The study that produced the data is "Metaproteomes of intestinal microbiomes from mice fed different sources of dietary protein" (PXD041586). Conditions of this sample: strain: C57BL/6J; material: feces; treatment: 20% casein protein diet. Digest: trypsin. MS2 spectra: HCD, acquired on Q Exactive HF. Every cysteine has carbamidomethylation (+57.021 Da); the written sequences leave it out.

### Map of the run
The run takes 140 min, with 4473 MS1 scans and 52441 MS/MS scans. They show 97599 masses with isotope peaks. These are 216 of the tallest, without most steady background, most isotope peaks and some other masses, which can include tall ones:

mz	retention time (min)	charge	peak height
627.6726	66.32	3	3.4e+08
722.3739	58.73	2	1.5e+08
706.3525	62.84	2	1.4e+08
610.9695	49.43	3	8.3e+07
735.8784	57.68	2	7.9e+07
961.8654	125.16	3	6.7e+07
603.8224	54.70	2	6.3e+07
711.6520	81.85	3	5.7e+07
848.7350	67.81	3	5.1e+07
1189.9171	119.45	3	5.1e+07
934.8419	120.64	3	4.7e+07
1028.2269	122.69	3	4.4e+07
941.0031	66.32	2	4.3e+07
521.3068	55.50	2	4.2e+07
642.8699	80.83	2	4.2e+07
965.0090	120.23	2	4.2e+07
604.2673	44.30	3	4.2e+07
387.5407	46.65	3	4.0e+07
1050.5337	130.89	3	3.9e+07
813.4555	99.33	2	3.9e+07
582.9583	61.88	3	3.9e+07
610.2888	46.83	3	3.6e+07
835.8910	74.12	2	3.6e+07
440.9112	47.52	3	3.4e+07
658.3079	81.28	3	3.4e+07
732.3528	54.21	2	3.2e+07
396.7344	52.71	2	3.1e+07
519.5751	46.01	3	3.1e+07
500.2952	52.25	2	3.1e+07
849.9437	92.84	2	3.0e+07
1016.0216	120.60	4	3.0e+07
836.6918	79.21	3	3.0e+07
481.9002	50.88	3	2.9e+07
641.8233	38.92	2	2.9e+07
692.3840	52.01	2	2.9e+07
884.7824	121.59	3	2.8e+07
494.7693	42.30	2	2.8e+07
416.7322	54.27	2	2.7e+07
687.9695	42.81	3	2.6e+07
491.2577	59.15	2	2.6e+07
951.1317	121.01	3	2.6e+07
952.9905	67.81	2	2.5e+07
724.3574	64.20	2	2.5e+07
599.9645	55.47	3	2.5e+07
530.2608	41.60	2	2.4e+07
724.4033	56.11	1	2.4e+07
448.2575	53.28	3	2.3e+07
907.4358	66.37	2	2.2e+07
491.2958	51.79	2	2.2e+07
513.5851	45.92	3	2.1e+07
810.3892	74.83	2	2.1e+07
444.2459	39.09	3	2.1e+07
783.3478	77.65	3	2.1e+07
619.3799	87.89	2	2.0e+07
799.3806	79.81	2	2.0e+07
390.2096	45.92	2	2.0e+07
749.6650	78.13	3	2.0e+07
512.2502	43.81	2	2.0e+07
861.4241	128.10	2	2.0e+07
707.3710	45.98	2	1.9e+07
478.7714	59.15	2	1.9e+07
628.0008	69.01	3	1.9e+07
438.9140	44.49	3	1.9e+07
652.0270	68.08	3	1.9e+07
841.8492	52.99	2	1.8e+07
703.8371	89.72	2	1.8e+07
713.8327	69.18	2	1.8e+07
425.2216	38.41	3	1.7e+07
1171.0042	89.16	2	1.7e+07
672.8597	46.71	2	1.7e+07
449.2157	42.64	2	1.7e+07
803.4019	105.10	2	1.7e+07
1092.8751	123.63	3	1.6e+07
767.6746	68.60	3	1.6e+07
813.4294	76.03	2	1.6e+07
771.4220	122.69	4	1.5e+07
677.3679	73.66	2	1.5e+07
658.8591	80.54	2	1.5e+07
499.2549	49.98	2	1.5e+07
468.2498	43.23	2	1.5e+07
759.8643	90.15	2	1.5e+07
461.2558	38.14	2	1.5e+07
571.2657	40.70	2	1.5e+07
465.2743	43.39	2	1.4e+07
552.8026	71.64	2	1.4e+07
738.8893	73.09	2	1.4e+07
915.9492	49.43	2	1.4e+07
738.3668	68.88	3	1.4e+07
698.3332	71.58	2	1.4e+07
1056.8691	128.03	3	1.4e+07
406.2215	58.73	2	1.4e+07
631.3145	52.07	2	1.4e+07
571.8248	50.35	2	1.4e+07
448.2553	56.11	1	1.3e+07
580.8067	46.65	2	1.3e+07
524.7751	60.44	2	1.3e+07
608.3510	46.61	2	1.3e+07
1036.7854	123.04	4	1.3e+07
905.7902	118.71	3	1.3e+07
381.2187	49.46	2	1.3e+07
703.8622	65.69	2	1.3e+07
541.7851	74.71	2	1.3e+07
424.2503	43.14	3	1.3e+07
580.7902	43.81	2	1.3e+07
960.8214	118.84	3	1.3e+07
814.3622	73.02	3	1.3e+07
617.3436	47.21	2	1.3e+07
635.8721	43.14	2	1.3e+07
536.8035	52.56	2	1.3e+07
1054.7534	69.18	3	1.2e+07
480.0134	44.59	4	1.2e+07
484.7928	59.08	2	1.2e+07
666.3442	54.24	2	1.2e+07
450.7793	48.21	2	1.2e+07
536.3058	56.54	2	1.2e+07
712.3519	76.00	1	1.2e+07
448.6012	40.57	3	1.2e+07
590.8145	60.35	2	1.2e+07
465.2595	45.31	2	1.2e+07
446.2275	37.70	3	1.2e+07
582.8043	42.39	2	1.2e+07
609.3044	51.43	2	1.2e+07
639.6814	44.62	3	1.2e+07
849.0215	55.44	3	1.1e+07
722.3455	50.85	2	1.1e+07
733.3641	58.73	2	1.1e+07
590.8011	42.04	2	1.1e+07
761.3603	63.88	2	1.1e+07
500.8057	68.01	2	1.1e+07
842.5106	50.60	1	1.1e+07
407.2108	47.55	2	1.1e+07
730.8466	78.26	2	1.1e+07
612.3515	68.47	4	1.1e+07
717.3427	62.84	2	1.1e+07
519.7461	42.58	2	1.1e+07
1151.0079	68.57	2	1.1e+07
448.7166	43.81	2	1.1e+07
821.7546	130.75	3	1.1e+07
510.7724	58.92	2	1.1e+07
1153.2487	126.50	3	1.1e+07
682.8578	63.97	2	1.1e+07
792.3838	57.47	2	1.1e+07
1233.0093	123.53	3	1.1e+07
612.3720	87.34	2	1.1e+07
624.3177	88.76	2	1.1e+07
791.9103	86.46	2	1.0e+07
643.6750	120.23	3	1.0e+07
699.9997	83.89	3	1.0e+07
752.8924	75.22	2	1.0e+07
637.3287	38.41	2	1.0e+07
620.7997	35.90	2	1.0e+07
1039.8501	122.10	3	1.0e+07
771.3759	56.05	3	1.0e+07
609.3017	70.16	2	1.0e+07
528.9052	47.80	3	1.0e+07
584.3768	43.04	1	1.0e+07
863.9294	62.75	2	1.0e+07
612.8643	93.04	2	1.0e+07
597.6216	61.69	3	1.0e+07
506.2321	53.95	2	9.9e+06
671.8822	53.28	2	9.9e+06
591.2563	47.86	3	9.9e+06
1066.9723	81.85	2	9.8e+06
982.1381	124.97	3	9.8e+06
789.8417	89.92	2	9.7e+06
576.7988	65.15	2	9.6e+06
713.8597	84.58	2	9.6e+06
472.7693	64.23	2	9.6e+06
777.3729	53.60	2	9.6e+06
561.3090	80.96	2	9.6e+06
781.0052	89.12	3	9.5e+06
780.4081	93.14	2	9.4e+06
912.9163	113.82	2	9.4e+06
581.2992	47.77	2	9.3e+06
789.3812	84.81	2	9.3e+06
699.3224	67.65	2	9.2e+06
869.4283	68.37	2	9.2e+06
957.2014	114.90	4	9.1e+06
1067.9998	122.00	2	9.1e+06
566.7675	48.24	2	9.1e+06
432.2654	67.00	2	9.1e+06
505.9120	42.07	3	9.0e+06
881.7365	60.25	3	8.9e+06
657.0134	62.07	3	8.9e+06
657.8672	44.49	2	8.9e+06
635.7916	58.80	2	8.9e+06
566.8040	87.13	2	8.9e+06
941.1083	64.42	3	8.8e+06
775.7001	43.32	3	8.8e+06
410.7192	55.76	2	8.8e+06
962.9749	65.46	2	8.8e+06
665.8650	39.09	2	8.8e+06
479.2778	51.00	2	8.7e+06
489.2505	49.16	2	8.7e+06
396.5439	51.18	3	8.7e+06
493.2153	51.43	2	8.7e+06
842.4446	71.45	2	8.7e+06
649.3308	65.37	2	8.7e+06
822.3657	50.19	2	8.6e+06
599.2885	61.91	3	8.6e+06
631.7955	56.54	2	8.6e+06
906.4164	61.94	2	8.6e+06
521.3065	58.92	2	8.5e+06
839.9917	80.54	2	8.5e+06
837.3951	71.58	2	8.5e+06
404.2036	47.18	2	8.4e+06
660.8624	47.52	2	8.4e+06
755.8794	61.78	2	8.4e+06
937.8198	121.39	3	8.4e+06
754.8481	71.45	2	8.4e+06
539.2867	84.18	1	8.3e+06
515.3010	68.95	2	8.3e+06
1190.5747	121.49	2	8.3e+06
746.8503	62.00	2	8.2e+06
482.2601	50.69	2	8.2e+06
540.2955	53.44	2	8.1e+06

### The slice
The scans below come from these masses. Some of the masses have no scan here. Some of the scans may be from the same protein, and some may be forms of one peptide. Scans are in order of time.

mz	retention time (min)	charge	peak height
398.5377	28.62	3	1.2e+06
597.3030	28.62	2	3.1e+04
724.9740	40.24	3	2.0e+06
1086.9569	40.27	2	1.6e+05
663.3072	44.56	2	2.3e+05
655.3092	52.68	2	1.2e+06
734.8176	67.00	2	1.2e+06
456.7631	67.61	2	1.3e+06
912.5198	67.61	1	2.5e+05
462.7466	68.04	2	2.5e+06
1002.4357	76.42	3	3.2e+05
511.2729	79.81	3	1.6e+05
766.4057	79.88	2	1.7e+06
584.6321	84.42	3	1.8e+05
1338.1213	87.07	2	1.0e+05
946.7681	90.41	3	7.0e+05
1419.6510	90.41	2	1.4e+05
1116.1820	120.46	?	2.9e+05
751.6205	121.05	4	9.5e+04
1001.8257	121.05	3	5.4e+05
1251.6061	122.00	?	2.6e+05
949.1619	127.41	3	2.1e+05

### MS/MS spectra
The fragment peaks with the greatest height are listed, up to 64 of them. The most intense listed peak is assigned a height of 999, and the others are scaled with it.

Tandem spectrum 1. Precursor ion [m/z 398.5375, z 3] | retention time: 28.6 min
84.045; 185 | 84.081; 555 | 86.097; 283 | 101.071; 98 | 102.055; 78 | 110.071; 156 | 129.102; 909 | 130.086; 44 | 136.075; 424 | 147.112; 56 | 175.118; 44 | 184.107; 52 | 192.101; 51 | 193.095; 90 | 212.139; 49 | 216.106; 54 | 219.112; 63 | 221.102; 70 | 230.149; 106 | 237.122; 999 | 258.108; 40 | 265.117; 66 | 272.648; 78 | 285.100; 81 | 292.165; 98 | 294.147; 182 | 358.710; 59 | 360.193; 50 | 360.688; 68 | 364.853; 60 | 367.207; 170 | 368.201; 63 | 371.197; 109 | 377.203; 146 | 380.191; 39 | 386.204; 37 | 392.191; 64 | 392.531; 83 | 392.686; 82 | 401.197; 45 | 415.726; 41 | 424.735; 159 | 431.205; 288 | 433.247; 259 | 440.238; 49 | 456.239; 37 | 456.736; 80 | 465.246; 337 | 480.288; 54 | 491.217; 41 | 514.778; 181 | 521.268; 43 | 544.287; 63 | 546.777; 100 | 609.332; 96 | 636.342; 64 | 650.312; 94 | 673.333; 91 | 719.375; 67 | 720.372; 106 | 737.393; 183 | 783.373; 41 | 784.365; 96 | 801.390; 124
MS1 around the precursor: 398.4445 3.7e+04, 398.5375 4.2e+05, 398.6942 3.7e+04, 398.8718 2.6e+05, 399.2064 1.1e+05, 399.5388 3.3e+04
Matched peaks: y1 (147.112) | y2 (294.147) | y3 (431.205) | y3^2 (216.106) | y4 (544.287) | y4^2 (272.648) | y5 (673.333) | y6 (801.390) | y6^2 (401.197) | y7^2 (465.246) | y8^2 (546.777) | y8^3 (364.853) | b2 (265.117) | b4 (521.268) | b5 (650.312) | y1-H2O (129.102) | y1-NH3 (130.086) | y2-CH4SO (230.149) | y3-CH4SO (367.207) | y3-CH4SO^2 (184.107) | y4-CH4SO (480.288) | y5-CH4SO (609.332) | y6-CH4SO (737.393) | y6-H2O (783.373) | y6-NH3 (784.365) | y6-H2O^2 (392.191) | y6-NH3^2 (392.686) | y7-CH4SO^2 (433.247) | y7-H2O^2 (456.239) | y7-NH3^2 (456.736) | y8-CH4SO^2 (514.778) | a2 (237.122) | prec-CH4SO^3 (377.203) | prec-H2O^3 (392.531) | int(QE) (258.108) | int(HM[Oxidation]) (285.100) | int(YK) (292.165) | int(EIH) (380.191) | int(KQE) (386.204) | imm E-H2O (84.045) | imm K-NH3 (84.081) | imm L/I (86.097) | imm Q (101.071) | imm E (102.055) | imm H (110.071) | imm Y (136.075)
Putative peptide: TYKQEIHM[Oxidation]K
Confidence: 0.99

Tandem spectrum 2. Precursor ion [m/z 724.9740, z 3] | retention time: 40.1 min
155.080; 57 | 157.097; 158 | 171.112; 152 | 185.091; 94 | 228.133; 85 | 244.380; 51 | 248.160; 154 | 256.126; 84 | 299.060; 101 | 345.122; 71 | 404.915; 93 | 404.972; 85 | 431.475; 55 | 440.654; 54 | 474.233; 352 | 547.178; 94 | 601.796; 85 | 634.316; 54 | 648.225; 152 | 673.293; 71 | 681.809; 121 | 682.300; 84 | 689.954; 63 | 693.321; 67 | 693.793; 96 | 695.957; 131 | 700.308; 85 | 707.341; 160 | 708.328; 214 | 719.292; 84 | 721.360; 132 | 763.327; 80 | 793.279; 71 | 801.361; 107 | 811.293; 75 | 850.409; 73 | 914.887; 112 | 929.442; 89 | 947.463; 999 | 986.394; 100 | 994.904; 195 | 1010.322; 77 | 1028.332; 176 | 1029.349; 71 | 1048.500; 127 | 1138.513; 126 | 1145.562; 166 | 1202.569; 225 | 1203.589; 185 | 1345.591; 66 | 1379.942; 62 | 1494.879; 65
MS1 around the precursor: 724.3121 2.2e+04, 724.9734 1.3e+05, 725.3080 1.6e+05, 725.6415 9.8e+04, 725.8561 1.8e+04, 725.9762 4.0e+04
Matched peaks: y2 (248.160) | y6 (721.360) | y7 (850.409) | y8 (947.463) | y8^2 (474.233) | y9 (1048.500) | y10 (1145.562) | y11 (1202.569) | y11^2 (601.796) | y12^2 (681.809) | y13^2 (763.327) | y16^2 (914.887) | y17^2 (994.904) | y18^3 (695.957) | b2 (185.091) | b3 (345.122) | b5 (547.178) | b6 (648.225) | b7 (811.293) | b9 (1028.332) | y8-H2O (929.442) | y12-NH3 (1345.591) | y12-NH3^2 (673.293) | y17-NH3^2 (986.394) | b7-H2O (793.279) | b9-H2O (1010.322) | a2 (157.097) | prec-NH3^3 (719.292) | int(GP) (155.080) | int(GPT) (256.126) | int(PESEKE) (700.308)
Putative peptide: SPCSDTYCGPTPESEKETK
Confidence: 0.98

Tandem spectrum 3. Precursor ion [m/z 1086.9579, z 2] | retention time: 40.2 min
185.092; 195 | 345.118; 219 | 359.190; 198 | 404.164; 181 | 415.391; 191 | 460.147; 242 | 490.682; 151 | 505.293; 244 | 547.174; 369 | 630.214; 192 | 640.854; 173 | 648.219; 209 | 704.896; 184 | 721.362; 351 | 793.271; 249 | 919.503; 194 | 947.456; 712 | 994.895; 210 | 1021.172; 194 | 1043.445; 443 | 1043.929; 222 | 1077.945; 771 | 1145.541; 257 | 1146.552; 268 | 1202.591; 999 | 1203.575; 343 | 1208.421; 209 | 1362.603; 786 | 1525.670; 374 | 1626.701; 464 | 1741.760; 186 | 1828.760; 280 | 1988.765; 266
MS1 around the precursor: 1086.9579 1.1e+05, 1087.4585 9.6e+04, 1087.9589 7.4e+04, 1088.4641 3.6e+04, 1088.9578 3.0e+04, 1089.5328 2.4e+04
Same neutral mass as scan 2, in a different charge state and at about the same time. Recurring here: scan 2's b3, b5, b6, y6, y8, y10, y11 and y17^2.
Matched peaks: y4 (505.293) | y6 (721.362) | y8 (947.456) | y10 (1145.541) | y11 (1202.591) | y12 (1362.603) | y13 (1525.670) | y14 (1626.701) | y15 (1741.760) | y16 (1828.760) | y17 (1988.765) | y17^2 (994.895) | y18^2 (1043.445) | b2 (185.092) | b3 (345.118) | b5 (547.174) | b6 (648.219) | y3-H2O (359.190) | b6-H2O (630.214) | b7-H2O (793.271) | b11-H2O (1208.421) | prec-H2O^2 (1077.945) | int(PCSD) (460.147) | y10 isotope (1146.552)
Putative peptide: SPCSDTYCGPTPESEKETK
Confidence: 0.99

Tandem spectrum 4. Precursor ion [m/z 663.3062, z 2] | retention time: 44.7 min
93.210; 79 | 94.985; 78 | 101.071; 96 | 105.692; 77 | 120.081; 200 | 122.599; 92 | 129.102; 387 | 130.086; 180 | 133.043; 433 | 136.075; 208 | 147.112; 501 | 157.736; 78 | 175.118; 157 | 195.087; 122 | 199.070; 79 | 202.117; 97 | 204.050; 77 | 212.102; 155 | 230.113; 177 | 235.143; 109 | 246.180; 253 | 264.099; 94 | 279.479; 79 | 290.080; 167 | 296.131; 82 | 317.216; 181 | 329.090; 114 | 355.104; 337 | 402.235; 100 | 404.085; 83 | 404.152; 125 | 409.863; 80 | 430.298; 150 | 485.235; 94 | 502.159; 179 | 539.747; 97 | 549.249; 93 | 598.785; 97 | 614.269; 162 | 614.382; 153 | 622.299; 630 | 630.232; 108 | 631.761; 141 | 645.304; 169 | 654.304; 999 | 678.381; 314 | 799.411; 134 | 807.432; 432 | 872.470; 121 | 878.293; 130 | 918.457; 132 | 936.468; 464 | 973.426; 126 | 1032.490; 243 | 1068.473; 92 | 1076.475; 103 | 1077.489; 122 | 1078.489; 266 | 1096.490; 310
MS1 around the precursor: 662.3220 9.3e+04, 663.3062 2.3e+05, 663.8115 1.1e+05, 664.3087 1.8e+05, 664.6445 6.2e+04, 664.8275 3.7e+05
Matched peaks: y1 (147.112) | y2 (246.180) | y3 (317.216) | y4 (430.298) | y6 (678.381) | y7 (807.432) | y8 (936.468) | y9 (1096.490) | b2 (230.113) | y1-H2O (129.102) | y1-NH3 (130.086) | y6-CH4SO (614.382) | y8-CH4SO (872.470) | y8-H2O (918.457) | y9-H2O (1078.489) | y9-H2O^2 (539.747) | b2-H2O (212.102) | b4-NH3 (502.159) | b7-H2O (878.293) | a1 (101.071) | a2 (202.117) | prec-H2O^2 (654.304) | int(CE) (290.080) | imm C(cam) (133.043)
Putative peptide: QTCEETM[Oxidation]LAVK
Confidence: 0.99

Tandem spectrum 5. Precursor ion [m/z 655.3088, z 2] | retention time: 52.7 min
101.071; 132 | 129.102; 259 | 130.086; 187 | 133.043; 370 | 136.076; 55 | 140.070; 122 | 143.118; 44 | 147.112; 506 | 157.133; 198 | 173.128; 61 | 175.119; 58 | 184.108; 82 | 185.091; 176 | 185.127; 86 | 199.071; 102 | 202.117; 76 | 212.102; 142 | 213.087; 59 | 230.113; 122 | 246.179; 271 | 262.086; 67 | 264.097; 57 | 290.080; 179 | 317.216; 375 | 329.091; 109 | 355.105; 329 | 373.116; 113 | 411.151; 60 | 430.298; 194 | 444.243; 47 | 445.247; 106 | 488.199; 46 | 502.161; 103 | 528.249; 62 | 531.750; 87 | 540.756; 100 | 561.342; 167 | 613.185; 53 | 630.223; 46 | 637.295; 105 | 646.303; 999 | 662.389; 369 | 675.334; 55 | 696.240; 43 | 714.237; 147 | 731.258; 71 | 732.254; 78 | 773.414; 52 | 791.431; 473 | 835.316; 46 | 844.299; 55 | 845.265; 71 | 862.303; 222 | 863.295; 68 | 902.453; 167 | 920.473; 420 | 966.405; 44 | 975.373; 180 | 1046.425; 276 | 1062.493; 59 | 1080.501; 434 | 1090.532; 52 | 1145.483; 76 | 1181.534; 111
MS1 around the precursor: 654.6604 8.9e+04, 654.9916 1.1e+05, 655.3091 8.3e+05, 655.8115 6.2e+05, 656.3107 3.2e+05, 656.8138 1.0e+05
Compared with scan 4, this peptide measures about 15.99 Da lighter. The peaks in common include scan 4's b2, y1, y2, y3 and y4. Shifted by that mass: scan 4's y6 to 662.389, y7 to 791.431, y8 to 920.473, y9 to 1080.501.
Matched peaks: y1 (147.112) | y2 (246.179) | y3 (317.216) | y4 (430.298) | y5 (561.342) | y6 (662.389) | y7 (791.431) | y8 (920.473) | y9 (1080.501) | y9^2 (540.756) | y10 (1181.534) | b2 (230.113) | y1-H2O (129.102) | y1-NH3 (130.086) | y7-H2O (773.414) | y8-H2O (902.453) | y9-H2O (1062.493) | y9-H2O^2 (531.750) | b2-H2O (212.102) | b2-NH3 (213.087) | b3-NH3 (373.116) | b4-NH3 (502.161) | b5-H2O (630.223) | b6-H2O (731.258) | b6-NH3 (732.254) | b7-H2O (862.303) | b7-NH3 (863.295) | b9-H2O (1046.425) | b10-H2O (1145.483) | a1 (101.071) | a2 (202.117) | prec-H2O^2 (646.303) | int(LA-CO) (157.133) | int(LA) (185.127) | int(TC) (262.086) | int(CE) (290.080) | imm C(cam) (133.043)
Putative peptide: QTCEETMLAVK
Confidence: 0.99

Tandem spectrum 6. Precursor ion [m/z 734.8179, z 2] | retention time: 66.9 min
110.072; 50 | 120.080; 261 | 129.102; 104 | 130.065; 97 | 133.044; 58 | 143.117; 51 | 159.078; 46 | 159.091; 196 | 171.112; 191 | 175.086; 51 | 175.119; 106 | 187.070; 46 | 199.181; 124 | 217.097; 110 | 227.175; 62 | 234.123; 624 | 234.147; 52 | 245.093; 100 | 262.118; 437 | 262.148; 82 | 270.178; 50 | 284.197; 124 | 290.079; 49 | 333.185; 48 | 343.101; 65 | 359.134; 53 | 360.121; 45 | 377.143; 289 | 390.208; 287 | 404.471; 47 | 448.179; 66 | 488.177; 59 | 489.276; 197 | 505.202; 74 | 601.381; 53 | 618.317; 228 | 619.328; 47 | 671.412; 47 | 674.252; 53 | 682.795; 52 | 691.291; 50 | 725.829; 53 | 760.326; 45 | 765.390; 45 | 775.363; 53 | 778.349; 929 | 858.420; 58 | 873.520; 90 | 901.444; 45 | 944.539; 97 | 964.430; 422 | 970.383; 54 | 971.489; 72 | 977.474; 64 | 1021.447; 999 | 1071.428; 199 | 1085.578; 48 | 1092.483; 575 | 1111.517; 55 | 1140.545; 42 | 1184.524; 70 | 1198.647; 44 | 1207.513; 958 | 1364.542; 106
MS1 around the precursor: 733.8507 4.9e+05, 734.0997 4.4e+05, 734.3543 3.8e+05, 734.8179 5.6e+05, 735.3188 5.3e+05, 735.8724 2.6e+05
Matched peaks: y1 (175.119) | y2 (262.148) | y3 (333.185) | y4 (390.208) | y5 (489.276) | y6 (618.317) | y7 (778.349) | y8 (964.430) | y9 (1021.447) | y10 (1092.483) | y11 (1207.513) | b2 (262.118) | b3 (377.143) | b4 (448.179) | b5 (505.202) | b2-NH3 (245.093) | b3-H2O (359.134) | b3-NH3 (360.121) | b5-NH3 (488.177) | b6-NH3 (674.252) | a2 (234.123) | int(DA) (187.070) | int(CE) (290.079) | imm F (120.080) | imm C(cam) (133.044) | imm W (159.091)
Putative peptide: NFDAGWCEVGASR
Confidence: 0.99

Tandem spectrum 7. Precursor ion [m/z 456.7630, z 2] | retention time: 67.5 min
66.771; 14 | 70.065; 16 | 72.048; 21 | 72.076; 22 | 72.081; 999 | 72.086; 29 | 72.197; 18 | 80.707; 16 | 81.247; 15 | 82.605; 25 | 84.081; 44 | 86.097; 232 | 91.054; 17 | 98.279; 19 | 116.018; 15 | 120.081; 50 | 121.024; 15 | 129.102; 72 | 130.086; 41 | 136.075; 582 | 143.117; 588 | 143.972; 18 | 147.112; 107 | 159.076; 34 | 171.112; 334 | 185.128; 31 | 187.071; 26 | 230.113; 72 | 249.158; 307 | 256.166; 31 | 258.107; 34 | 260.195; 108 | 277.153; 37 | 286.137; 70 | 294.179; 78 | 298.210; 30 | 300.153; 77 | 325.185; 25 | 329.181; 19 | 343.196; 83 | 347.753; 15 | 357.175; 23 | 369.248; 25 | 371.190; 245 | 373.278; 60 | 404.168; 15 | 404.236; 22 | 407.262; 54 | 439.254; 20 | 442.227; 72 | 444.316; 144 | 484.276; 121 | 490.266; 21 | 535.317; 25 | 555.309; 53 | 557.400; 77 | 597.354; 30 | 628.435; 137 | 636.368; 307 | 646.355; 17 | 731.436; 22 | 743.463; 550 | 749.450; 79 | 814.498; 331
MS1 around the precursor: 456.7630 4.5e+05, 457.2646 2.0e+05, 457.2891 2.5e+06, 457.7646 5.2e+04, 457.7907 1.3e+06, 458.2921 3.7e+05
Matched peaks: y1 (147.112) | y2 (260.195) | y3 (407.262) | y4 (535.317) | y5 (636.368) | y6 (749.450) | b2 (277.153) | y1-H2O (129.102) | y1-NH3 (130.086) | y6-H2O (731.436) | a2 (249.158) | int(LTQ-H2O) (325.185) | int(LTQ) (343.196) | int(LTQF) (490.266) | imm K-NH3 (84.081) | imm L/I (86.097) | imm F (120.081) | imm Y (136.075)
Putative peptide: YLTQFIK
Confidence: 0.98

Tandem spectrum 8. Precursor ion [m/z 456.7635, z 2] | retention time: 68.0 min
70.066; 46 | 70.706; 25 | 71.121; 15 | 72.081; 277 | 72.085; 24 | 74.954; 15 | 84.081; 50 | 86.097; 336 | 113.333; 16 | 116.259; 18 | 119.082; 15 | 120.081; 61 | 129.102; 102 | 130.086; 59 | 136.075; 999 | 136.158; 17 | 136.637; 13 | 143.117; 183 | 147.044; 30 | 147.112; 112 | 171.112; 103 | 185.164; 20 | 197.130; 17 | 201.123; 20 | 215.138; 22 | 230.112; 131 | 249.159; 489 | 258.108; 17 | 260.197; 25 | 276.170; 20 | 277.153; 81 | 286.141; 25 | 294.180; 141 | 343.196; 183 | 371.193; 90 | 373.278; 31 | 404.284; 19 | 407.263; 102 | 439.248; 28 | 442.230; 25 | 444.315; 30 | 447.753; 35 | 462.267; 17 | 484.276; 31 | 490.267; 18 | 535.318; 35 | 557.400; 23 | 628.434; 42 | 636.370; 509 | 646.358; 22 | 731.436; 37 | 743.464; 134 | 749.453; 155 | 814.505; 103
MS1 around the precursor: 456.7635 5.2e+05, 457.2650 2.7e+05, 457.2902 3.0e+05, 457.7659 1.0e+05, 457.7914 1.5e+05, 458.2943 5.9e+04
Same precursor as scan 7 and at about the same time. Recurring here: that scan's b2, y1, y2, y3, y4, y5 and y6.
Matched peaks: y1 (147.112) | y2 (260.197) | y3 (407.263) | y4 (535.318) | y5 (636.370) | y6 (749.453) | b2 (277.153) | y1-H2O (129.102) | y1-NH3 (130.086) | y6-H2O (731.436) | a2 (249.159) | prec-H2O^2 (447.753) | int(LT-H2O) (197.130) | int(LT) (215.138) | int(TQ) (230.112) | int(LTQ) (343.196) | int(LTQF) (490.267) | imm K-NH3 (84.081) | imm L/I (86.097) | imm F (120.081) | imm Y (136.075)
Putative peptide: YLTQFIK
Confidence: 0.99

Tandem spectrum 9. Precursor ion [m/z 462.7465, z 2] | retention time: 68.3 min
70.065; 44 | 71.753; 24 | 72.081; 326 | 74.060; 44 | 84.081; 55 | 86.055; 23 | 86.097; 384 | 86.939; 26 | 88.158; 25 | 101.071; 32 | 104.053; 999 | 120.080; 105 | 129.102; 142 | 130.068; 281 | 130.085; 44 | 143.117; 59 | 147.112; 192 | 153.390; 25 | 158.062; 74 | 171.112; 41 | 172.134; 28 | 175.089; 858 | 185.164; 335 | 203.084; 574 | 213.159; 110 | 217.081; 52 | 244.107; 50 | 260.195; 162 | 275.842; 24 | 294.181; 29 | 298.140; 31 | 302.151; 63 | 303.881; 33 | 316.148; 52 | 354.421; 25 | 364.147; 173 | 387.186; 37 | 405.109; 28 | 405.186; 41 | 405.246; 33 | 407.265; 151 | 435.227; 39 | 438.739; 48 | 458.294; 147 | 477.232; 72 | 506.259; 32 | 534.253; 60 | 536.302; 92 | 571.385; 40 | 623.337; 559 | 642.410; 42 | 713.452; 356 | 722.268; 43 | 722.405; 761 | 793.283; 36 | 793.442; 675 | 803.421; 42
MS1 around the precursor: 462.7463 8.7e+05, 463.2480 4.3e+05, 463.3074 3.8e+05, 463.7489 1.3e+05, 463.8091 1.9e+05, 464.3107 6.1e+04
Matched peaks: y1 (147.112) | y2 (260.195) | y3 (407.265) | y4 (536.302) | y5 (623.337) | y6 (722.405) | b2 (203.084) | b3 (302.151) | y1-H2O (129.102) | y1-NH3 (130.085) | a2 (175.089) | int(SE) (217.081) | int(VSE-H2O) (298.140) | int(VSE) (316.148) | int(SEF) (364.147) | int(SEFL) (477.232) | imm V (72.081) | imm K-NH3 (84.081) | imm L/I (86.097) | imm M (104.053) | imm F (120.080)
Putative peptide: AMVSEFLK
Confidence: 0.70
Other contenders: AMVESFIK (0.20); MASVEFIK (0.05)
Another sequence also explains some of the peaks.

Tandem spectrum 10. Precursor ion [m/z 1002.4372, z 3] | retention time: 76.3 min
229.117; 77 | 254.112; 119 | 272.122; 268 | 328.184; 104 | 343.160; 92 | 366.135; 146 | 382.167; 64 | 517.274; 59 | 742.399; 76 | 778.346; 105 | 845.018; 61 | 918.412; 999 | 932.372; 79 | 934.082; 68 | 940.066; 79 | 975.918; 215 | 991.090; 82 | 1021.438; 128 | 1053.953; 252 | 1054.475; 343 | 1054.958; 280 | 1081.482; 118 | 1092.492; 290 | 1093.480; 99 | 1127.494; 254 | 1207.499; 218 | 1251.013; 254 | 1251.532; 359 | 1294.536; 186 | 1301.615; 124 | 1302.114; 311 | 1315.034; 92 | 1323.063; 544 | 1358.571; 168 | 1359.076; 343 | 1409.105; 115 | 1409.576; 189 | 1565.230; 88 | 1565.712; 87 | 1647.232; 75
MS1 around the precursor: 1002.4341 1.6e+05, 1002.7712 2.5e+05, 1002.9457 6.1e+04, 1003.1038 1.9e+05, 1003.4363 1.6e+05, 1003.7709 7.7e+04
Against scan 6, the neutral mass is about 1536.67 Da heavier. Recurring here: scan 6's y7, y9, y10 and y11.
Matched peaks: y7 (778.346) | y9 (1021.438) | y10 (1092.492) | y11 (1207.499) | y16^2 (918.412) | y17^2 (975.918) | y19^2 (1053.953) | y20^2 (1127.494) | y22^2 (1251.013) | y23^2 (1294.536) | y24^2 (1323.063) | y25^2 (1358.571) | y26^2 (1409.105) | b3-H2O (272.122) | b4-H2O (343.160) | int(EV) (229.117) | y25^2 isotope (1359.076)
Putative peptide: STTAGSSCFGVDPNRNFDAGWCEVGASR
Confidence: 0.90

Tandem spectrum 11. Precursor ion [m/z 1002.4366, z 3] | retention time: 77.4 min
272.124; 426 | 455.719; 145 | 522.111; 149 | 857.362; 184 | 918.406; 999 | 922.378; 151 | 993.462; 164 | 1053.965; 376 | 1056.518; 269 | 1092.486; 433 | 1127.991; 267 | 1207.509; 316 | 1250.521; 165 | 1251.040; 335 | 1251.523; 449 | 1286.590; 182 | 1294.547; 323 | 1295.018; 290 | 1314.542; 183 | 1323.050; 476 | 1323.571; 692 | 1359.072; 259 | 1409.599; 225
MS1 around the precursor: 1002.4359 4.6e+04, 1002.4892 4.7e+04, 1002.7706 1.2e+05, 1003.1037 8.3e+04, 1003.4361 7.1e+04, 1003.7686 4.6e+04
The same precursor as scan 10. Shared peaks include that scan's y10, y11, y16^2, y19^2, y22^2, y23^2 and y24^2.
Matched peaks: y10 (1092.486) | y11 (1207.509) | y16^2 (918.406) | y19^2 (1053.965) | y22^2 (1251.040) | y23^2 (1294.547) | y24^2 (1323.050) | y24-NH3^2 (1314.542) | b3-H2O (272.124)
Putative peptide: STTAGSSCFGVDPNRNFDAGWCEVGASR
Confidence: 0.90

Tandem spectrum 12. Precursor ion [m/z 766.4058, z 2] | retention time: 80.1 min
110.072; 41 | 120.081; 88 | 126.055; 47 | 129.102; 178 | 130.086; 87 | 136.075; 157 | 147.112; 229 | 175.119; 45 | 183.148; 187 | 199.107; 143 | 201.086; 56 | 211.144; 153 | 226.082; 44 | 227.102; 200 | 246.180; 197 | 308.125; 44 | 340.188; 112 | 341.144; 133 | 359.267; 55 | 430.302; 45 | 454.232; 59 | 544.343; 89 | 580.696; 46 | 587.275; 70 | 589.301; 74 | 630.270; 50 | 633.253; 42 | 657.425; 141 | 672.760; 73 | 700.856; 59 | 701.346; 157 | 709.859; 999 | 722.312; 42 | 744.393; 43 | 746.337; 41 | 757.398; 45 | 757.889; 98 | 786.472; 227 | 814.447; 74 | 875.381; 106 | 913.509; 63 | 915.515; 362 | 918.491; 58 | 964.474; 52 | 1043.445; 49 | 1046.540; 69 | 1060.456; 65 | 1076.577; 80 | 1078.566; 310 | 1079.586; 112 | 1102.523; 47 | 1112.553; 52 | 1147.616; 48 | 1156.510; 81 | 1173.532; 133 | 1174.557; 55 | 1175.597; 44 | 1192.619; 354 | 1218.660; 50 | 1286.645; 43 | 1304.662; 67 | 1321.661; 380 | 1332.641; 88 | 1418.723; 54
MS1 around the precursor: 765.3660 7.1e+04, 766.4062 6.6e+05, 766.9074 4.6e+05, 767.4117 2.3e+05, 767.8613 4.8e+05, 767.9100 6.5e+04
Matched peaks: y1 (147.112) | y2 (246.180) | y3 (359.267) | y4 (430.302) | y5 (544.343) | y6 (657.425) | y7 (786.472) | y8 (915.515) | y9 (1078.566) | y10 (1192.619) | y11 (1321.661) | y12 (1418.723) | y12^2 (709.859) | b2 (211.144) | b3 (340.188) | b4 (454.232) | b6 (746.337) | b7 (875.381) | b9 (1102.523) | b10 (1173.532) | b11 (1286.645) | y1-H2O (129.102) | y1-NH3 (130.086) | y10-NH3 (1175.597) | y11-NH3 (1304.662) | y12-H2O^2 (700.856) | y12-NH3^2 (701.346) | b10-NH3 (1156.510) | a2 (183.148) | prec-H2O^2 (757.398) | prec-NH3^2 (757.889) | int(PE-CO) (199.107) | int(PE) (227.102) | int(PEN) (341.144) | int(PENYE) (633.253) | imm Y (136.075)
Putative peptide: LPENYEELNALVK
Confidence: 0.99

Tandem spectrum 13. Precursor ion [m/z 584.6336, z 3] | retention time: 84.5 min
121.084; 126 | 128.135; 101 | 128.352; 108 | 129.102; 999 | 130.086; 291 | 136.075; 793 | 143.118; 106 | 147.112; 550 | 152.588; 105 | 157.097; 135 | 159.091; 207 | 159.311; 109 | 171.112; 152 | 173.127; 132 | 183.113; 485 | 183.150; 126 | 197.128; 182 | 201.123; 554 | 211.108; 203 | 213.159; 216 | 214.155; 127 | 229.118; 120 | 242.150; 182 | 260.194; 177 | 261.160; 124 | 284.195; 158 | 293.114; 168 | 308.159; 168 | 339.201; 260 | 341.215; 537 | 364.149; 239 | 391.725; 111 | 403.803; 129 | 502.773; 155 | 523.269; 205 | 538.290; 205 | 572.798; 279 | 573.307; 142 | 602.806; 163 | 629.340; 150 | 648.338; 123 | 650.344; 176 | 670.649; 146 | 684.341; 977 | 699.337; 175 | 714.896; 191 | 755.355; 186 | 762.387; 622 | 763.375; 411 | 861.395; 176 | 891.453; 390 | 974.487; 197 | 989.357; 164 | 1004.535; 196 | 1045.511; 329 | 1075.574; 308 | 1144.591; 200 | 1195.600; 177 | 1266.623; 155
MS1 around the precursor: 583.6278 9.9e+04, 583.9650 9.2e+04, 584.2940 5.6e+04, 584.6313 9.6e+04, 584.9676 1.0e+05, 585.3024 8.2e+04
Matched peaks: y1 (147.112) | y2 (260.194) | y5 (648.338) | y7 (891.453) | y8 (1004.535) | y8^2 (502.773) | y9 (1075.574) | y9^2 (538.290) | y10^2 (602.806) | y11^2 (684.341) | y13^2 (762.387) | b2 (229.118) | y1-H2O (129.102) | y1-NH3 (130.086) | b2-H2O (211.108) | a2 (201.123) | int(VG) (157.097) | int(YE) (293.114) | int(YEA) (364.149) | imm Y (136.075) | imm W (159.091)
Putative peptide: EVGVYEALKDDSWLK
Confidence: 0.99

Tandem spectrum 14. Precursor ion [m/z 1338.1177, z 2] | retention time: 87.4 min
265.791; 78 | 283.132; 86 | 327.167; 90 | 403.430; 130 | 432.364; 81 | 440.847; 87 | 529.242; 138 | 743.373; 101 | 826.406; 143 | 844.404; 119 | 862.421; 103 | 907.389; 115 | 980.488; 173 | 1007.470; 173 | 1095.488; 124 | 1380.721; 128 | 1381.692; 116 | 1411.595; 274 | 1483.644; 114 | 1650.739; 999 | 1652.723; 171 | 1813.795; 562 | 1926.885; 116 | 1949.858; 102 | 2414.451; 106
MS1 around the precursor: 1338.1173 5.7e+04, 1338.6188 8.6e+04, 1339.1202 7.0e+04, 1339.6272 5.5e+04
Matched peaks: y8 (980.488) | y13 (1411.595) | y16 (1650.739) | y17 (1813.795) | y17^2 (907.389) | y18 (1926.885) | b9 (862.421) | b6-H2O (529.242) | b9-H2O (844.404) | b10-H2O (1007.470) | int(PGAT) (327.167)
Putative peptide: TYGPGATTIYPAAGGSDDWAYDQGIK
Confidence: 0.60

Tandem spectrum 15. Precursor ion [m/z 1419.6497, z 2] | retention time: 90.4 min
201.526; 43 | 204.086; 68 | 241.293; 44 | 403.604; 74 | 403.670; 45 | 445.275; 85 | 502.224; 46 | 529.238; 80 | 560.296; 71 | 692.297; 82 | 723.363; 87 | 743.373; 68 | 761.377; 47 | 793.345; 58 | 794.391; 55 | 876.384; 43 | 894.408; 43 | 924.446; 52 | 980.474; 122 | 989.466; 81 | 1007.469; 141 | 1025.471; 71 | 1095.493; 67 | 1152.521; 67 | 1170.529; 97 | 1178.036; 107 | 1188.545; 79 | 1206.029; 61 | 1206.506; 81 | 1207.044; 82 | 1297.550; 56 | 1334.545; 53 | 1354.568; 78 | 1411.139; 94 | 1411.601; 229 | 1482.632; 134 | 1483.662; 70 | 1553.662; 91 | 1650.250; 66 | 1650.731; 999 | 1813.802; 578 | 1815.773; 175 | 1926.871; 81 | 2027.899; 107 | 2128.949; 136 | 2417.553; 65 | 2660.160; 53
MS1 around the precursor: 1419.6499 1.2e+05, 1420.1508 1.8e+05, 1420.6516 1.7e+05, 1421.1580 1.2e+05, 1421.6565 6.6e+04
Matched peaks: y4 (445.275) | y5 (560.296) | y6 (723.363) | y7 (794.391) | y8 (980.474) | y9 (1095.493) | y11 (1297.550) | y12 (1354.568) | y13 (1411.601) | y14 (1482.632) | y15 (1553.662) | y16 (1650.731) | y17 (1813.802) | y18 (1926.871) | y19 (2027.899) | y20 (2128.949) | y24^2 (1206.029) | b10 (1025.471) | b11 (1188.545) | b7-H2O (692.297) | b8-H2O (793.345) | b9-H2O (894.408) | b10-H2O (1007.469) | b11-H2O (1170.529) | prec-NH3^2 (1411.139)
Putative peptide: YTYGPGATTIYPAAGGSDDWAYDQGIK
Confidence: 0.99

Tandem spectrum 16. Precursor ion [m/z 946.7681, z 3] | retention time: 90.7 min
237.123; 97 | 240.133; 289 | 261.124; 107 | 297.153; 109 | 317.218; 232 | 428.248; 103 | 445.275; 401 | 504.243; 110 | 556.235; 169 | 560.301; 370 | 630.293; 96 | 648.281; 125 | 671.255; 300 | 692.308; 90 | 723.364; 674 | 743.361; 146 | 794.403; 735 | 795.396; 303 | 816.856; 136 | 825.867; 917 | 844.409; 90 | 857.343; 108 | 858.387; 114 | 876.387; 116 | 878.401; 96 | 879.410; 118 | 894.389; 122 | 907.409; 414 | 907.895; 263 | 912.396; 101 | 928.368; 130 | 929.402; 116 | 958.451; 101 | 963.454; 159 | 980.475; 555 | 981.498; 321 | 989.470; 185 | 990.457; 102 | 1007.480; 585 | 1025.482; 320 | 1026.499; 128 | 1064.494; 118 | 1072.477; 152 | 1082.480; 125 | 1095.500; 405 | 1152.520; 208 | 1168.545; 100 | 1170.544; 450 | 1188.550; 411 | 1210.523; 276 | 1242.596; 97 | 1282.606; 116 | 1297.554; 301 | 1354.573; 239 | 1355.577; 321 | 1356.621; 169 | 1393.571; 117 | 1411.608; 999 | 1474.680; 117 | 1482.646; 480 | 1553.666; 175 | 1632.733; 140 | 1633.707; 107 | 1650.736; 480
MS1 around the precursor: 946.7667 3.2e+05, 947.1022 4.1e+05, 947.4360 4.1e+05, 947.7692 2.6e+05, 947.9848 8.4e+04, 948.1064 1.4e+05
Same neutral mass as scan 15, in a different charge state and at about the same time. Shared peaks include scan 15's y8, y9, y11, y12, y13, y14, y15 and y16.
Matched peaks: y3 (317.218) | y4 (445.275) | y5 (560.301) | y6 (723.364) | y7 (794.403) | y8 (980.475) | y9 (1095.500) | y10 (1210.523) | y11 (1297.554) | y12 (1354.573) | y13 (1411.608) | y14 (1482.646) | y15 (1553.666) | y16 (1650.736) | y16^2 (825.867) | y17^2 (907.409) | b9 (912.396) | b10 (1025.482) | b11 (1188.550) | b13 (1356.621) | y4-NH3 (428.248) | y8-NH3 (963.454) | y13-H2O (1393.571) | y16-H2O (1632.733) | y16-NH3 (1633.707) | y16-H2O^2 (816.856) | y23-H2O^2 (1168.545) | b7-H2O (692.308) | b9-H2O (894.389) | b10-H2O (1007.480) | b11-H2O (1170.544) | a2 (237.123) | int(PAA) (240.133) | int(YP) (261.124) | int(PAAG) (297.153) | y12 isotope (1355.577)
Putative peptide: YTYGPGATTIYPAAGGSDDWAYDQGIK
Confidence: 0.99

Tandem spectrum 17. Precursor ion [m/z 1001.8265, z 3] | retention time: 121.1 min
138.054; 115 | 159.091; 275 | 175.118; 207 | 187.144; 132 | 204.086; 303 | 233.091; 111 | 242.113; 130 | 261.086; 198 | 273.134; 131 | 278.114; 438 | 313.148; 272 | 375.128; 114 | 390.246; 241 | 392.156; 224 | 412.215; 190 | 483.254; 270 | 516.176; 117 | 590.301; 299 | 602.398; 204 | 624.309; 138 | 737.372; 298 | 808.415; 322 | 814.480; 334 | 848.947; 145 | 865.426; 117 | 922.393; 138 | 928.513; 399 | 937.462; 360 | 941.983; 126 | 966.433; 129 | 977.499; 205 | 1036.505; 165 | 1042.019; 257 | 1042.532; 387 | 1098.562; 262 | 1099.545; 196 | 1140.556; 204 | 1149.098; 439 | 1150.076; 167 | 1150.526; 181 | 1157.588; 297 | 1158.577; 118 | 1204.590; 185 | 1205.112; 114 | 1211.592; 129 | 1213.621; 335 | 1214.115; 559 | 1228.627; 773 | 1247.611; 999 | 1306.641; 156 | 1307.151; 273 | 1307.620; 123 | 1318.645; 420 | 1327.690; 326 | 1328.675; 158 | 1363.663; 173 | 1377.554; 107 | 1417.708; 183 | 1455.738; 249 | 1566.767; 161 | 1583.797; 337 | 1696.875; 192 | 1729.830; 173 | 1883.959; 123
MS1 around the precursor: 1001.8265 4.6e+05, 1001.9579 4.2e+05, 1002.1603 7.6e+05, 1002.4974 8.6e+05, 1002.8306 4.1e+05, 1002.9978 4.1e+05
Matched peaks: y1 (175.118) | y3 (390.246) | y5 (602.398) | y7 (814.480) | y8 (928.513) | y10 (1157.588) | y11 (1228.627) | y12 (1327.690) | y13 (1455.738) | y14 (1583.797) | y15 (1696.875) | y15^2 (848.947) | y16^2 (941.983) | y17^2 (977.499) | y18^2 (1042.019) | y19^2 (1098.562) | y20^2 (1149.098) | y21^2 (1213.621) | y22^2 (1306.641) | y23^2 (1363.663) | b2 (278.114) | b3 (392.156) | y10-NH3 (1140.556) | y11-NH3 (1211.592) | y14-NH3 (1566.767) | y21-H2O^2 (1204.590) | y21-NH3^2 (1205.112) | b2-NH3 (261.086) | b3-NH3 (375.128) | imm W (159.091) | y21^2 isotope (1214.115) | y22^2 isotope (1307.151)
Putative peptide: YNNWETIEAWIQQVANDNPDLVSKR
Confidence: 0.99

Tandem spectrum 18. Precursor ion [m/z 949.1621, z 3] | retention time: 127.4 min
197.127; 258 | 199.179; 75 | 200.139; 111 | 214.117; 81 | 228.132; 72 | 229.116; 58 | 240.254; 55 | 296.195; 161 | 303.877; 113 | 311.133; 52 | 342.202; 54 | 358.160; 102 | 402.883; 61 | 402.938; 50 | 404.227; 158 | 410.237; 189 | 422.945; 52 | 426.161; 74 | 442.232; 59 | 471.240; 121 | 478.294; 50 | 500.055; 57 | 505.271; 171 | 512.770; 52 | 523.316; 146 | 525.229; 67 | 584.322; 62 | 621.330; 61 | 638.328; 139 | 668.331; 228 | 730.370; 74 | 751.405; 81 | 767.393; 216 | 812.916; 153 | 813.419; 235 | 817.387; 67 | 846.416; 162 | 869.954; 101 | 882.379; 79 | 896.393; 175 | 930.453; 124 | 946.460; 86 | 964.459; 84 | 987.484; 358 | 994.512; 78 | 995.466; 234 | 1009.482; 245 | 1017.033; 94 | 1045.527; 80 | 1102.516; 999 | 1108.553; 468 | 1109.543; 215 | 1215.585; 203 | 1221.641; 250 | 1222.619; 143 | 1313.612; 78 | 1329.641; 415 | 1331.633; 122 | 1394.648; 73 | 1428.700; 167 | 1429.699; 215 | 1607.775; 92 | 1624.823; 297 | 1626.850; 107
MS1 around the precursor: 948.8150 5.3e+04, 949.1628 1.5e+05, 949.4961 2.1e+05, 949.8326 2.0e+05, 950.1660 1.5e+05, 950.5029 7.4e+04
Matched peaks: y3 (404.227) | y4 (505.271) | y5 (668.331) | y6 (767.393) | y7 (930.453) | y8 (987.484) | y9 (1102.516) | y10 (1215.585) | y11 (1329.641) | y12 (1428.700) | y14 (1624.823) | y14^2 (812.916) | b3 (342.202) | b4 (471.240) | b5 (584.322) | b7 (846.416) | b8 (1009.482) | b9 (1108.553) | b10 (1221.641) | y2-H2O (200.139) | y14-NH3 (1607.775) | a2 (199.179) | int(PV) (197.127) | int(VN) (214.117) | int(NI) (228.132) | int(LD) (229.116) | int(PVV) (296.195) | int(LDE) (358.160) | int(PVVN) (410.237) | int(DFY) (426.161) | int(PVVNI) (523.316) | int(DFYV) (525.229) | y14^2 isotope (813.419) | y12 isotope (1429.699)
Putative peptide: LLDELDFYVLPVVNIDGYVYTWAK
Confidence: 0.99

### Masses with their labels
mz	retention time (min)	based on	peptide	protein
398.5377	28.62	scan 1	TYKQEIHM[Oxidation]K	Cpb1
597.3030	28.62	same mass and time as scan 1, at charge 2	TYKQEIHM[Oxidation]K	Cpb1
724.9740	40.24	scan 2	SPCSDTYCGPTPESEKETK	Cpb1
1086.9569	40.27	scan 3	SPCSDTYCGPTPESEKETK	Cpb1
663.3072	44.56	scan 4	QTCEETM[Oxidation]LAVK	Cpb1
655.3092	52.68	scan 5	QTCEETMLAVK	Cpb1
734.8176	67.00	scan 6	NFDAGWCEVGASR	Cpb1
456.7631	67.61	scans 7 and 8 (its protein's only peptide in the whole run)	YLTQFIK	Adgb (rests on one peptide)
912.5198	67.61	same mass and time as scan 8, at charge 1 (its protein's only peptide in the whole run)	YLTQFIK	Adgb (rests on one peptide)
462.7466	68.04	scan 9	AMVSEFLK (uncertain)	Anxa1, if the peptide is right
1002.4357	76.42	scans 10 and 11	STTAGSSCFGVDPNRNFDAGWCEVGASR	Cpb1
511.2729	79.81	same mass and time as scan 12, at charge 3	LPENYEELNALVK	Cpb1
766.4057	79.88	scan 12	LPENYEELNALVK	Cpb1
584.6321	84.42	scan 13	EVGVYEALKDDSWLK	Mdh1
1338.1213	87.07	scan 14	TYGPGATTIYPAAGGSDDWAYDQGIK (uncertain)	Cpb1, if the peptide is right
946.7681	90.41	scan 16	YTYGPGATTIYPAAGGSDDWAYDQGIK	Cpb1
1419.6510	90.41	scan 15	YTYGPGATTIYPAAGGSDDWAYDQGIK	Cpb1
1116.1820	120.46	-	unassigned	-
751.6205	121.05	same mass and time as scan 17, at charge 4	YNNWETIEAWIQQVANDNPDLVSKR	Cpb1
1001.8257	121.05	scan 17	YNNWETIEAWIQQVANDNPDLVSKR	Cpb1
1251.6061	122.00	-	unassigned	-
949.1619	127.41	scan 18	LLDELDFYVLPVVNIDGYVYTWAK	Cpb1

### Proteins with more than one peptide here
- Scans 1, 2, 3, 4, 5, 6, 10, 11, 12, 15, 16, 17 and 18: 9 peptides of Carboxypeptidase B (Cpb1, B2RS76, Mus musculus). These scans cover residues 117-141, 194-202, 204-227, 236-282, 318-330, 344-370 and 394-404 of its 415 residues. Scan 14 may belong here too.